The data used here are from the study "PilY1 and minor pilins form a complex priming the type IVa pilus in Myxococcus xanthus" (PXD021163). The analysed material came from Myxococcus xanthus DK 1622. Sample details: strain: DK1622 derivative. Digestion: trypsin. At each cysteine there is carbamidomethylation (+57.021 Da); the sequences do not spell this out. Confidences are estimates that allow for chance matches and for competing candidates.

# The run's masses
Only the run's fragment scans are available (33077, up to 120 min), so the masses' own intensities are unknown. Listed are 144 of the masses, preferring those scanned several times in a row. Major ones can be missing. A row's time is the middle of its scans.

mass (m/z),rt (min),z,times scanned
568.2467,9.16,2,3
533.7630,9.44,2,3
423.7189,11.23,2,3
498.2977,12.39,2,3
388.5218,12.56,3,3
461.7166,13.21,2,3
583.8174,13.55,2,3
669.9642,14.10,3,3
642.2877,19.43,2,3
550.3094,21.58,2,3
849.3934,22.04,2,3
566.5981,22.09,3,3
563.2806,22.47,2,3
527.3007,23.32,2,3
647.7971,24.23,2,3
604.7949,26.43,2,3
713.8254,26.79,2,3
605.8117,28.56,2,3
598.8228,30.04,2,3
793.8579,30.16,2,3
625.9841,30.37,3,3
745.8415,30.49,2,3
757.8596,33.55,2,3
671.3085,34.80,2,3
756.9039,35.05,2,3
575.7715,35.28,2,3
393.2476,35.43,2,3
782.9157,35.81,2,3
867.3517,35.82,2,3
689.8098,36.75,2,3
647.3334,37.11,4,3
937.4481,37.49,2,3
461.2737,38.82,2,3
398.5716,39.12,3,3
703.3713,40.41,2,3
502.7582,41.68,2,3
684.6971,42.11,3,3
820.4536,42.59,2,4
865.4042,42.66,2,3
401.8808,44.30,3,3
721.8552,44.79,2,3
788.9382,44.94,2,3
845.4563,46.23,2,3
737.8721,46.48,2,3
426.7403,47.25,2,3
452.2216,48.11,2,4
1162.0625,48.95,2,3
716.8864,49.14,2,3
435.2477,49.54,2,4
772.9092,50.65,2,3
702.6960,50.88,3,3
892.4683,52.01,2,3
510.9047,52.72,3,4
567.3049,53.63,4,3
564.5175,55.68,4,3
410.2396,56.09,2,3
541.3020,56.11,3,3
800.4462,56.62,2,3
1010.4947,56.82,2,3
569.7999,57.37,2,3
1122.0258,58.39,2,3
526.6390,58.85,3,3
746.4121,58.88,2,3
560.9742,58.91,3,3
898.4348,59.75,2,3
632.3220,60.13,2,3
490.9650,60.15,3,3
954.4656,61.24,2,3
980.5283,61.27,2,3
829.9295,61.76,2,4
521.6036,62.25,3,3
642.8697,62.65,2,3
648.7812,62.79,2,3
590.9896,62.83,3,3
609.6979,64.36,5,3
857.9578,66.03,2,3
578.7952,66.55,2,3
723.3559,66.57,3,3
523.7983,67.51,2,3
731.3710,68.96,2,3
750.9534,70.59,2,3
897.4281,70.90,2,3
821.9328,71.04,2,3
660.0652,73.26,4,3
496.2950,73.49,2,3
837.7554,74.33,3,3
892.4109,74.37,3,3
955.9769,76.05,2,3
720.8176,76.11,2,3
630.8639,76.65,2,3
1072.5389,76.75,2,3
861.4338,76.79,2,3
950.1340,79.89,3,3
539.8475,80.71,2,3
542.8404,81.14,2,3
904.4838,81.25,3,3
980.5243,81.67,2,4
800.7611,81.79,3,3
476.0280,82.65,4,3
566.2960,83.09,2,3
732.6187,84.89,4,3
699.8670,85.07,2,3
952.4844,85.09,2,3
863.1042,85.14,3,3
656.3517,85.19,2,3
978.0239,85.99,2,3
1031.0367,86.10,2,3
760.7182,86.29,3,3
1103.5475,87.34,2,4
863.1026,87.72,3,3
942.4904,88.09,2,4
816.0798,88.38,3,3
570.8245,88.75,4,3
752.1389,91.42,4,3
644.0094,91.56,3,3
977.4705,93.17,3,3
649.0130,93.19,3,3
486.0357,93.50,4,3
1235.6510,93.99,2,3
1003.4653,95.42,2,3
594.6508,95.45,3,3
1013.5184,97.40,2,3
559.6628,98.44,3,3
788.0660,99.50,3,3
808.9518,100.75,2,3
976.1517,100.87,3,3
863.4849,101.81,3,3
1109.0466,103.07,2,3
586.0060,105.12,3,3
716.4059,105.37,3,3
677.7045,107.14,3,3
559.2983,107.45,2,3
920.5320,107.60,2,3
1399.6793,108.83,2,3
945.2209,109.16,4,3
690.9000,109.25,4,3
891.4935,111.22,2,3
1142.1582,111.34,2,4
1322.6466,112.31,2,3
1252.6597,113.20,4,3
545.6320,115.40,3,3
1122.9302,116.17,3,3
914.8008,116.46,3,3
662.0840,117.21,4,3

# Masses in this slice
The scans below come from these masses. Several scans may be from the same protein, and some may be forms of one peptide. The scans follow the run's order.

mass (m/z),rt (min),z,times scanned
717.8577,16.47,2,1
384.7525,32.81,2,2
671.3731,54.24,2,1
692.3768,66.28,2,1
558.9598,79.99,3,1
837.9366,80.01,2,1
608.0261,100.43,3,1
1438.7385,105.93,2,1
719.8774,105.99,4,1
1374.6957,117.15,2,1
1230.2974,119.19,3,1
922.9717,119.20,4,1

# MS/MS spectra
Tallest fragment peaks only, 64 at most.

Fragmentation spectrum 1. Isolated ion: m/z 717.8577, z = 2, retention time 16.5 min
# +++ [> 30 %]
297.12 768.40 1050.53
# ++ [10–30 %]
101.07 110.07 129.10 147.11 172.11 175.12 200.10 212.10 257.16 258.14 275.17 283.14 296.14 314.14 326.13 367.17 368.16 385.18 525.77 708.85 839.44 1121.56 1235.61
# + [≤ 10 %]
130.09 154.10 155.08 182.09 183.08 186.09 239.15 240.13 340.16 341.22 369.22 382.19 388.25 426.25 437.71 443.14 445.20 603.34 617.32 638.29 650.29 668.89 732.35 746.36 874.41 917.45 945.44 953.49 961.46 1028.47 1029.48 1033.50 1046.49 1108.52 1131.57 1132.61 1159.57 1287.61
Possible identities:
1. QANAPNAPTGSGPPR (confident)
Protein: Efflux transporter, HAE1 family, MFP subunit (MXAN_5031, Q1D2D7)
Peak assignments: 101.07 is a_1, 155.08 is internal-GP, 172.11 is a_2, 175.12 is y_1, 182.09 is b_2-H2O, 183.08 is b_2-NH3, 186.09 is internal-AN, 200.10 is b_2, 212.10 is internal-PN, 283.14 is internal-NAP, 296.14 is b_3-H2O, 297.12 is b_3-NH3, 314.14 is b_3, 367.17 is b_4-H2O, 368.16 is b_4-NH3, 369.22 is y_3, 385.18 is b_4, 426.25 is y_4, 525.77 is y_11^2+, 650.29 is b_7-NH3, 708.85 is p-H2O^2+, 746.36 is b_8-H2O, 768.40 is y_8, 839.44 is y_9, 1033.50 is y_11-NH3, 1050.53 is y_11, 1121.56 is y_12, 1235.61 is y_13

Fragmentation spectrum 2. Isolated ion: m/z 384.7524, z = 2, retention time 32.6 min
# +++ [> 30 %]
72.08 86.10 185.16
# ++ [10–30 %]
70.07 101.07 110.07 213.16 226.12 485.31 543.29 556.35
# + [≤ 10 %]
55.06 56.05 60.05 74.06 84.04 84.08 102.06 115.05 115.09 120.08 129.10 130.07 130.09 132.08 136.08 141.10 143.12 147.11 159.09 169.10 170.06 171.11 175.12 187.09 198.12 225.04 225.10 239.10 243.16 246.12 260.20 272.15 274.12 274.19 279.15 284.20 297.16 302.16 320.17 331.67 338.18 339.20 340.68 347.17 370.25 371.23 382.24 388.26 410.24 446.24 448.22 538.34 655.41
Possible identities:
1. LVAPQLK (confident)
Protein: Peptidase, M16 (Pitrilysin) family (MXAN_1624, Q1DBU7)
Peak assignments: 70.07 is immonium P, 72.08 is immonium V, 84.04 is immonium Q-NH3, 84.08 is immonium K-NH3, 86.10 is immonium L/I, 101.07 is immonium Q, 129.10 is y_1-H2O, 130.09 is y_1-NH3, 141.10 is internal-AP-CO, 143.12 is internal-VA-CO, 147.11 is y_1, 169.10 is internal-AP, 171.11 is internal-VA, 185.16 is a_2, 198.12 is internal-PQ-CO, 213.16 is b_2, 226.12 is internal-PQ, 243.16 is y_4^2+, 260.20 is y_2, 284.20 is b_3, 297.16 is internal-APQ, 339.20 is internal-PQL, 370.25 is y_3-H2O, 371.23 is y_3-NH3, 388.26 is y_3, 410.24 is internal-APQL, 485.31 is y_4, 556.35 is y_5, 655.41 is y_6

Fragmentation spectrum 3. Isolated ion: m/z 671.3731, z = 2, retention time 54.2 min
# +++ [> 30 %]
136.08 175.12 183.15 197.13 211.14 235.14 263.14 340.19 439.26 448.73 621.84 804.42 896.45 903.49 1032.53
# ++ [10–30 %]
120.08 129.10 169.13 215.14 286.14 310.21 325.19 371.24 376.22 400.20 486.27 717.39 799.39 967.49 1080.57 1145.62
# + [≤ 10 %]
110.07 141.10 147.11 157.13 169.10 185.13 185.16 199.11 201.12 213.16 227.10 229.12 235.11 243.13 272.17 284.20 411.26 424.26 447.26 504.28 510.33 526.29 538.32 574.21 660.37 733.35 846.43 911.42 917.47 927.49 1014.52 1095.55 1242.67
Possible identities:
1. VPLEVSGGVTLDR (confident)
Protein: Probable nicotinate-nucleotide pyrophosphorylase [carboxylating] (nadC, Q1D3Z3)
Peak assignments: 169.13 is a_2, 175.12 is y_1, 197.13 is b_2, 310.21 is b_3, 340.19 is internal-PLE, 411.26 is a_4, 439.26 is b_4, 486.27 is y_4-H2O, 504.28 is y_4, 510.33 is a_5, 526.29 is internal-PLEVS, 538.32 is b_5, 621.84 is y_12^2+, 660.37 is y_6, 717.39 is y_7, 804.42 is y_8, 903.49 is y_9, 1014.52 is y_10-H2O, 1032.53 is y_10, 1145.62 is y_11, 1242.67 is y_12
Further peaks fit a co-eluting peptide: YVLAPPTDDVPR [z=2] - 263.14 is b_2, 272.17 is y_2, 371.24 is y_3, 376.22 is b_3, 447.26 is b_4, 799.39 is y_7, 896.45 is y_8, 967.49 is y_9, 1080.57 is y_10

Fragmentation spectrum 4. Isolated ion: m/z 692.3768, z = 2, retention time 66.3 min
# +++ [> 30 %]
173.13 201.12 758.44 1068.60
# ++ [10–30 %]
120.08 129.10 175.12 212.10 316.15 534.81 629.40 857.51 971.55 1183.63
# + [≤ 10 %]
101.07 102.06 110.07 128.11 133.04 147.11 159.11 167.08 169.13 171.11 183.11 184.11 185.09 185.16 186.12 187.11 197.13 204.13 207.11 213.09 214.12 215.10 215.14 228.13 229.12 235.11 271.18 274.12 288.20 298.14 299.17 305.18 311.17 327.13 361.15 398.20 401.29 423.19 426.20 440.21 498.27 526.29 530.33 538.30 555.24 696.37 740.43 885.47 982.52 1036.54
Possible identities:
1. TVDPNVEVELLR (confident)
Protein: Probable nicotinate-nucleotide pyrophosphorylase [carboxylating] (nadC, Q1D3Z3)
Peak assignments: 102.06 is immonium E, 173.13 is a_2, 175.12 is y_1, 183.11 is b_2-H2O, 184.11 is internal-PN-CO, 185.09 is internal-DP-CO, 186.12 is internal-NV-CO, 187.11 is internal-VD-CO, 201.12 is b_2, 212.10 is internal-PN, 213.09 is internal-DP, 214.12 is internal-NV, 215.10 is internal-VD, 229.12 is internal-VE, 271.18 is y_2-NH3, 288.20 is y_2, 298.14 is b_3-H2O, 311.17 is internal-PNV, 316.15 is b_3, 327.13 is internal-DPN, 401.29 is y_3, 426.20 is internal-VDPN, 440.21 is internal-PNVE, 526.29 is y_9-NH3^2+, 530.33 is y_4, 534.81 is y_9^2+, 629.40 is y_5, 740.43 is y_6-H2O, 758.44 is y_6, 857.51 is y_7, 971.55 is y_8, 1068.60 is y_9, 1183.63 is y_10
Further peaks fit a co-eluting peptide: GAVAVVSEKPVPSSQVPFFK [z=3] - 147.11 is y_1, 228.13 is b_3, 299.17 is b_4, 538.30 is y_4, 1036.54 is y_9

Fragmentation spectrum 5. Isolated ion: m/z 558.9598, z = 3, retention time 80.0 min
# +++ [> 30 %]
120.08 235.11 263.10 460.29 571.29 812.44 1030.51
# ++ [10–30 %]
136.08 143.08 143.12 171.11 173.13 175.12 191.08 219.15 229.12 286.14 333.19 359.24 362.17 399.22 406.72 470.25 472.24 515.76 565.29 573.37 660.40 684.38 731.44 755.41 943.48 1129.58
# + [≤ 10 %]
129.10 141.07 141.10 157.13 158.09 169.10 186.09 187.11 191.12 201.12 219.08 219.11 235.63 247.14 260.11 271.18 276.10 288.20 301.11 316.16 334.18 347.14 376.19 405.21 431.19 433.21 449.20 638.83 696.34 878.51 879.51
Possible identities:
1. LGIDFVSMGALTHSAR (confident)
Protein: Probable nicotinate-nucleotide pyrophosphorylase [carboxylating] (nadC, Q1D3Z3)
Peak assignments: 120.08 is immonium F, 143.12 is a_2, 158.09 is y_1-NH3, 169.10 is internal-VS-H2O, 171.11 is b_2, 175.12 is y_1, 187.11 is internal-VS, 191.08 is internal-SM-CO, 201.12 is internal-ID-CO, 219.08 is internal-SM, 219.15 is internal-FV-CO, 229.12 is internal-ID, 235.11 is internal-DF-CO, 235.63 is y_4^2+, 247.14 is internal-FV, 260.11 is internal-MGA, 263.10 is internal-DF, 276.10 is internal-SMG, 286.14 is internal-GID, 316.16 is y_3-NH3, 333.19 is y_3, 334.18 is y_6-NH3^2+, 347.14 is internal-SMGA, 362.17 is internal-DFV, 376.19 is internal-IDF, 399.22 is b_4, 406.72 is y_8^2+, 433.21 is internal-GIDF, 449.20 is internal-DFVS, 470.25 is y_4, 472.24 is y_9^2+, 515.76 is y_10^2+, 565.29 is y_11^2+, 571.29 is y_5, 638.83 is y_12^2+, 684.38 is y_6, 696.34 is y_13^2+, 755.41 is y_7, 812.44 is y_8, 943.48 is y_9, 1030.51 is y_10, 1129.58 is y_11
Further peaks fit a co-eluting peptide: GGADDGYSAFASLTAIR [z=3] - 186.09 is b_3, 288.20 is y_2, 301.11 is b_4, 359.24 is y_3, 460.29 is y_4, 573.37 is y_5, 660.40 is y_6, 731.44 is y_7, 878.51 is y_8

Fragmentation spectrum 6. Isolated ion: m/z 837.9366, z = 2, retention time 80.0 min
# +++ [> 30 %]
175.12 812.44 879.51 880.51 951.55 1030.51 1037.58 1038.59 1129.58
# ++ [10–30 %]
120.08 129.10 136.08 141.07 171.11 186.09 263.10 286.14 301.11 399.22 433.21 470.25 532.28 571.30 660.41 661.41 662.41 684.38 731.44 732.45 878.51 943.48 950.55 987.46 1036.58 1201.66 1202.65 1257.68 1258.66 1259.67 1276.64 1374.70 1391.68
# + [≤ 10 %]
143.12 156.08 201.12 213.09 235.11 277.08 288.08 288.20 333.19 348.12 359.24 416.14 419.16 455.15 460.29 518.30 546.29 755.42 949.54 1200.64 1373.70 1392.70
The same neutral mass as scan 5, at another charge and at about the same time. Recurring here: that scan's y_4, y_5, y_6, y_7, y_8, y_9, y_10 and y_11.
Possible identities:
1. LGIDFVSMGALTHSAR (confident)
Protein: Probable nicotinate-nucleotide pyrophosphorylase [carboxylating] (nadC, Q1D3Z3)
Peak assignments: 120.08 is immonium F, 143.12 is a_2, 171.11 is b_2, 175.12 is y_1, 286.14 is internal-GID, 333.19 is y_3, 399.22 is b_4, 433.21 is internal-GIDF, 470.25 is y_4, 518.30 is a_5, 546.29 is b_5, 571.30 is y_5, 684.38 is y_6, 755.42 is y_7, 812.44 is y_8, 943.48 is y_9, 1030.51 is y_10, 1129.58 is y_11, 1276.64 is y_12, 1391.68 is y_13
Further peaks fit a co-eluting peptide: GGADDGYSAFASLTAIR [z=2] - 186.09 is b_3, 288.20 is y_2, 301.11 is b_4, 359.24 is y_3, 416.14 is b_5, 460.29 is y_4, 731.44 is y_7, 878.51 is y_8, 949.54 is y_9, 1036.58 is y_10

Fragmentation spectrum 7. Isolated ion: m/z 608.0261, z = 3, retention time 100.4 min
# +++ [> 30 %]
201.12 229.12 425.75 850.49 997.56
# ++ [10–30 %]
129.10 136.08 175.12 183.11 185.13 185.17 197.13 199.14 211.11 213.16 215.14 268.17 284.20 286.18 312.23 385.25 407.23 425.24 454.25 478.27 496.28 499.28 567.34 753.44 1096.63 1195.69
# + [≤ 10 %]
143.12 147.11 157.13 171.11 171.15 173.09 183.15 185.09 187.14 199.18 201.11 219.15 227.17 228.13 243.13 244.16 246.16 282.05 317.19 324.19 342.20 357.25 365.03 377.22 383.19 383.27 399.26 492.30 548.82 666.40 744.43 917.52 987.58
Possible identities:
1. EVLTALVVFPSVLHAAR (confident)
Protein: Glycolate oxidase, GlcD subunit (MXAN_2956, Q1D857)
Peak assignments: 157.13 is internal-AL-CO, 171.15 is internal-VV-CO, 173.09 is internal-TA, 175.12 is y_1, 185.09 is internal-PS, 185.13 is internal-AL, 185.17 is internal-VL-CO, 187.14 is internal-LT-CO, 197.13 is internal-LT-H2O, 199.14 is internal-VV, 201.12 is a_2, 211.11 is b_2-H2O, 213.16 is internal-VL, 215.14 is internal-LT, 229.12 is b_2, 246.16 is y_2, 268.17 is internal-LTA-H2O, 284.20 is internal-ALV, 286.18 is internal-LTA, 312.23 is internal-LVV, 317.19 is y_3, 324.19 is b_3-H2O, 342.20 is b_3, 377.22 is y_7^2+, 383.27 is internal-ALVV, 385.25 is internal-VLTA, 399.26 is internal-LTAL, 425.24 is b_4-H2O, 425.75 is y_8^2+, 454.25 is y_4, 496.28 is b_5-H2O, 499.28 is y_9^2+, 548.82 is y_10^2+, 567.34 is y_5, 666.40 is y_6, 744.43 is b_14-H2O^2+, 753.44 is y_7, 850.49 is y_8, 997.56 is y_9, 1096.63 is y_10, 1195.69 is y_11

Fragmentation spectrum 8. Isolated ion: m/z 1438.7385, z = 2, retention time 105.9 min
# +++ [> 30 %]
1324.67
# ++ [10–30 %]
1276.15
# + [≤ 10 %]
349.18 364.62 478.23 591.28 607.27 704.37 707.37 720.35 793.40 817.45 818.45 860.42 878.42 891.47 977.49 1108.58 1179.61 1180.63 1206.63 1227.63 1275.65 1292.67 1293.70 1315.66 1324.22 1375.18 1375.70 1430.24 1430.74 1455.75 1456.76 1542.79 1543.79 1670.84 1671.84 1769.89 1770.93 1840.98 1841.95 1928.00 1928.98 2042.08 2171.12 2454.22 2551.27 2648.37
Possible identities:
1. KTPPPADELSAVQSYLAGSFLLQNSSR (confident)
Protein: Peptidase, M16 (Pitrilysin) family (MXAN_1624, Q1DBU7)
Peak assignments: 349.18 is y_3, 478.23 is internal-VQSY, 591.28 is y_5, 607.27 is internal-PPPADE, 704.37 is y_6, 707.37 is b_7, 817.45 is y_7, 1108.58 is y_10, 1179.61 is y_11, 1206.63 is b_12, 1275.65 is y_24^2+, 1292.67 is y_12, 1315.66 is y_25-NH3^2+, 1430.24 is p-NH3^2+, 1430.74 is p-NH3^2+ M+1, 1455.75 is y_13, 1456.76 is y_13 M+1, 1542.79 is y_14, 1670.84 is y_15, 1671.84 is y_15 M+1, 1769.89 is y_16, 1840.98 is y_17, 1928.00 is y_18

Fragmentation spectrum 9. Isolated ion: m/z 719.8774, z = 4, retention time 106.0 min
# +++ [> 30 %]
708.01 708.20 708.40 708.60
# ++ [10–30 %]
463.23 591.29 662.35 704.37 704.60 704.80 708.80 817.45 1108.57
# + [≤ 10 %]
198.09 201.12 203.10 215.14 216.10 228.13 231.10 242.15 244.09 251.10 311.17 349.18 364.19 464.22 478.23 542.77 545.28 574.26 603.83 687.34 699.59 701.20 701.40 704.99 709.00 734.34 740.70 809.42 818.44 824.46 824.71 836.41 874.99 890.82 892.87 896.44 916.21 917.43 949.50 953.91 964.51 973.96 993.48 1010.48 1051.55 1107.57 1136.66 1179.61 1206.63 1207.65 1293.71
The same neutral mass as scan 8, in a different charge state and at about the same time. The peaks in common include scan 8's b_12, y_3, y_5, y_6, y_7, y_10 and y_11.
Possible identities:
1. KTPPPADELSAVQSYLAGSFLLQNSSR (confident)
Protein: Peptidase, M16 (Pitrilysin) family (MXAN_1624, Q1DBU7)
Peak assignments: 198.09 is internal-AGS-H2O, 216.10 is internal-AGS, 242.15 is internal-LAG, 349.18 is y_3, 364.19 is internal-SYL, 463.23 is y_4, 478.23 is internal-VQSY, 545.28 is b_11-H2O^2+, 574.26 is y_5-NH3, 591.29 is y_5, 603.83 is b_12^2+, 687.34 is y_6-NH3, 704.37 is y_6, 817.45 is y_7, 836.41 is b_8, 949.50 is b_9, 964.51 is y_8, 1051.55 is y_9, 1107.57 is b_11, 1108.57 is y_10, 1179.61 is y_11, 1206.63 is b_12, 1207.65 is b_23^2+

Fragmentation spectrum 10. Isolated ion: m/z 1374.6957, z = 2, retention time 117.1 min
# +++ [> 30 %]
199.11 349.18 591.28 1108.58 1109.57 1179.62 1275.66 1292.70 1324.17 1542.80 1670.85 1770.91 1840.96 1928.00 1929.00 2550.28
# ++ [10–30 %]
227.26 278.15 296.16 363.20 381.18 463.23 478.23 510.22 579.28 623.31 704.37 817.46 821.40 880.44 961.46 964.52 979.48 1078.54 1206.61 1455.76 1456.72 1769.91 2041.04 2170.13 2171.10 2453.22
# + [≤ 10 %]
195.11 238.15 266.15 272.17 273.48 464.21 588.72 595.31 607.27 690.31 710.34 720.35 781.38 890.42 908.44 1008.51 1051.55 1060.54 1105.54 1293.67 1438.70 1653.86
Against scan 8, the neutral mass is about 128.09 Da lighter. The peaks in common include scan 8's y_12, y_13, y_14, y_15, y_16, y_17, y_18 and y_24^2+. Shifted by that mass: that scan's b_7 to 579.28 (b_6 here), b_12 to 1078.54 (b_11 here).
Possible identities:
1. TPPPADELSAVQSYLAGSFLLQNSSR (confident)
Protein: Peptidase, M16 (Pitrilysin) family (MXAN_1624, Q1DBU7)
Peak assignments: 195.11 is internal-PP, 199.11 is b_2, 266.15 is internal-PPA, 278.15 is b_3-H2O, 296.16 is b_3, 349.18 is y_3, 363.20 is internal-PPPA, 381.18 is internal-PPAD, 463.23 is y_4, 478.23 is internal-VQSY, 510.22 is internal-PPADE, 579.28 is b_6, 591.28 is y_5, 623.31 is internal-PPADEL, 690.31 is b_7-H2O, 704.37 is y_6, 817.46 is y_7, 821.40 is b_8, 880.44 is a_9, 890.42 is b_9-H2O, 908.44 is b_9, 961.46 is b_10-H2O, 964.52 is y_8, 979.48 is b_10, 1051.55 is y_9, 1060.54 is b_11-H2O, 1078.54 is b_11, 1108.58 is y_10, 1179.62 is y_11, 1206.61 is b_12, 1275.66 is y_24^2+, 1292.70 is y_12, 1324.17 is y_25^2+, 1438.70 is b_14-H2O, 1455.76 is y_13, 1456.72 is b_14, 1542.80 is y_14, 1670.85 is y_15, 1769.91 is y_16, 1770.91 is y_16 M+1, 1840.96 is y_17, 1928.00 is y_18, 1929.00 is y_18 M+1, 2041.04 is y_19, 2170.13 is y_20, 2453.22 is y_23, 2550.28 is y_24

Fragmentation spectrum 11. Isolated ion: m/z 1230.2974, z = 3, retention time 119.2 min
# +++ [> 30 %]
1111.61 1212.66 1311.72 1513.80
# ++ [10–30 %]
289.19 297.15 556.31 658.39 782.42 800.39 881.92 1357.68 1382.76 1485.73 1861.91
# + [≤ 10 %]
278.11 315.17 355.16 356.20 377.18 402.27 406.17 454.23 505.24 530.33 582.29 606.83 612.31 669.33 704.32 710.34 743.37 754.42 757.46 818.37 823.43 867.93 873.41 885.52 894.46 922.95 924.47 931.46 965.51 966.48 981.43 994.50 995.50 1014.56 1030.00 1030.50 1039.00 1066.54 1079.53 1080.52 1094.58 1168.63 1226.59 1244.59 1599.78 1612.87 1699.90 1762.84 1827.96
Possible identities:
1. FVDLHGLPDSYLQNYVQSVMAVTPEQVQQLAAK (confident)
Protein: Peptidase, M16 (Pitrilysin) family (MXAN_1624, Q1DBU7)
Peak assignments: 278.11 is internal-NY, 289.19 is y_3, 297.15 is internal-VQS-H2O, 315.17 is internal-VQS, 355.16 is internal-PEQ, 356.20 is internal-LQN, 377.18 is internal-NYV, 402.27 is y_4, 406.17 is internal-QNY, 454.23 is internal-PEQV, 505.24 is internal-QNYV, 530.33 is y_5, 556.31 is y_10^2+, 582.29 is internal-PEQVQ, 606.83 is y_11^2+, 612.31 is b_5, 658.39 is y_6, 669.33 is b_6, 704.32 is internal-PDSYLQ, 710.34 is internal-PEQVQQ, 743.37 is b_13^2+, 754.42 is a_7, 757.46 is y_7, 782.42 is b_7, 800.39 is b_14^2+, 873.41 is b_15-NH3^2+, 881.92 is b_15^2+, 885.52 is y_8, 922.95 is b_16-NH3^2+, 931.46 is b_16^2+, 994.50 is b_9, 1014.56 is y_9, 1030.00 is b_18-H2O^2+, 1030.50 is b_18-NH3^2+, 1039.00 is b_18^2+, 1079.53 is b_19-H2O^2+, 1094.58 is y_10-NH3, 1111.61 is y_10, 1212.66 is y_11, 1226.59 is b_11-H2O, 1244.59 is b_11, 1311.72 is y_12, 1357.68 is b_12, 1382.76 is y_13, 1485.73 is b_13, 1513.80 is y_14, 1599.78 is b_14, 1612.87 is y_15, 1699.90 is y_16, 1762.84 is b_15, 1827.96 is y_17, 1861.91 is b_16

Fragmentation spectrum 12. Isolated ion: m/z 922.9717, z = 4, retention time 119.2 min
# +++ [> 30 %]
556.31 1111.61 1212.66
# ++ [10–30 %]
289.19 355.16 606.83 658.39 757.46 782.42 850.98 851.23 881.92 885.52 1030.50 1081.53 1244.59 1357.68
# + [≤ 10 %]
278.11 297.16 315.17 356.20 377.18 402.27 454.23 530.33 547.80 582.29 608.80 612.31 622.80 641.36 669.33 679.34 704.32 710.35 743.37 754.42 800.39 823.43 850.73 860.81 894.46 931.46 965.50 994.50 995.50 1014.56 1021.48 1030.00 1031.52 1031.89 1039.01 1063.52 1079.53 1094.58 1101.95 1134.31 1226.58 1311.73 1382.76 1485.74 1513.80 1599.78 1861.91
Same neutral mass as scan 11, in a different charge state and at about the same time. Recurring here: that scan's y_9, y_10, y_10^2+, y_11, y_11^2+, y_12, y_13 and y_14.
Possible identities:
1. FVDLHGLPDSYLQNYVQSVMAVTPEQVQQLAAK (confident)
Protein: Peptidase, M16 (Pitrilysin) family (MXAN_1624, Q1DBU7)
Peak assignments: 278.11 is internal-NY, 289.19 is y_3, 297.16 is internal-VQS-H2O, 315.17 is internal-VQS, 355.16 is internal-PEQ, 377.18 is internal-NYV, 402.27 is y_4, 454.23 is internal-PEQV, 530.33 is y_5, 547.80 is y_10-NH3^2+, 556.31 is y_10^2+, 582.29 is internal-PEQVQ, 606.83 is y_11^2+, 612.31 is b_5, 622.80 is b_11^2+, 641.36 is y_6-NH3, 658.39 is y_6, 669.33 is b_6, 679.34 is b_12^2+, 704.32 is internal-PDSYLQ, 710.35 is internal-PEQVQQ, 743.37 is b_13^2+, 754.42 is a_7, 757.46 is y_7, 782.42 is b_7, 800.39 is b_14^2+, 881.92 is b_15^2+, 885.52 is y_8, 931.46 is b_16^2+, 994.50 is b_9, 1014.56 is y_9, 1030.00 is b_18-H2O^2+, 1030.50 is b_18-NH3^2+, 1039.01 is b_18^2+, 1063.52 is b_10-H2O, 1079.53 is b_19-H2O^2+, 1081.53 is b_10, 1094.58 is y_10-NH3, 1111.61 is y_10, 1212.66 is y_11, 1226.58 is b_11-H2O, 1244.59 is b_11, 1311.73 is y_12, 1357.68 is b_12, 1382.76 is y_13, 1485.74 is b_13, 1513.80 is y_14, 1599.78 is b_14, 1861.91 is b_16

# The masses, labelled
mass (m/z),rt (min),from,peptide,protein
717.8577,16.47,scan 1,QANAPNAPTGSGPPR,"Efflux transporter, HAE1 family, MFP subunit (Q1D2D7)"
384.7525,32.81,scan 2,LVAPQLK,"Peptidase, M16 (Pitrilysin) family (Q1DBU7)"
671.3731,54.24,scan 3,VPLEVSGGVTLDR,nadC
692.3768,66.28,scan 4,TVDPNVEVELLR,nadC
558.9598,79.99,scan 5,LGIDFVSMGALTHSAR,nadC
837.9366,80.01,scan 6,LGIDFVSMGALTHSAR,nadC
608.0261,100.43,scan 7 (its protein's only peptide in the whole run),EVLTALVVFPSVLHAAR,"Glycolate oxidase, GlcD subunit (Q1D857) (rests on one peptide)"
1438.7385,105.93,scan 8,KTPPPADELSAVQSYLAGSFLLQNSSR,"Peptidase, M16 (Pitrilysin) family (Q1DBU7)"
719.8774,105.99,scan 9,KTPPPADELSAVQSYLAGSFLLQNSSR,"Peptidase, M16 (Pitrilysin) family (Q1DBU7)"
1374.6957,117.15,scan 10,TPPPADELSAVQSYLAGSFLLQNSSR,"Peptidase, M16 (Pitrilysin) family (Q1DBU7)"
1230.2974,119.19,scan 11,FVDLHGLPDSYLQNYVQSVMAVTPEQVQQLAAK,"Peptidase, M16 (Pitrilysin) family (Q1DBU7)"
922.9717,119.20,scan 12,FVDLHGLPDSYLQNYVQSVMAVTPEQVQQLAAK,"Peptidase, M16 (Pitrilysin) family (Q1DBU7)"

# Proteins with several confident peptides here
- Scans 2, 8, 9, 10, 11 and 12: 4 peptides of Peptidase, M16 (Pitrilysin) family (MXAN_1624, Q1DBU7). These scans cover residues 376-402, 411-443 and 460-466 of its 473 residues.
- Scans 3, 4, 5 and 6: 3 peptides of Probable nicotinate-nucleotide pyrophosphorylase [carboxylating] (nadC, Q1D3Z3). These scans cover residues 61-72, 236-248 and 255-270 of its 294 residues.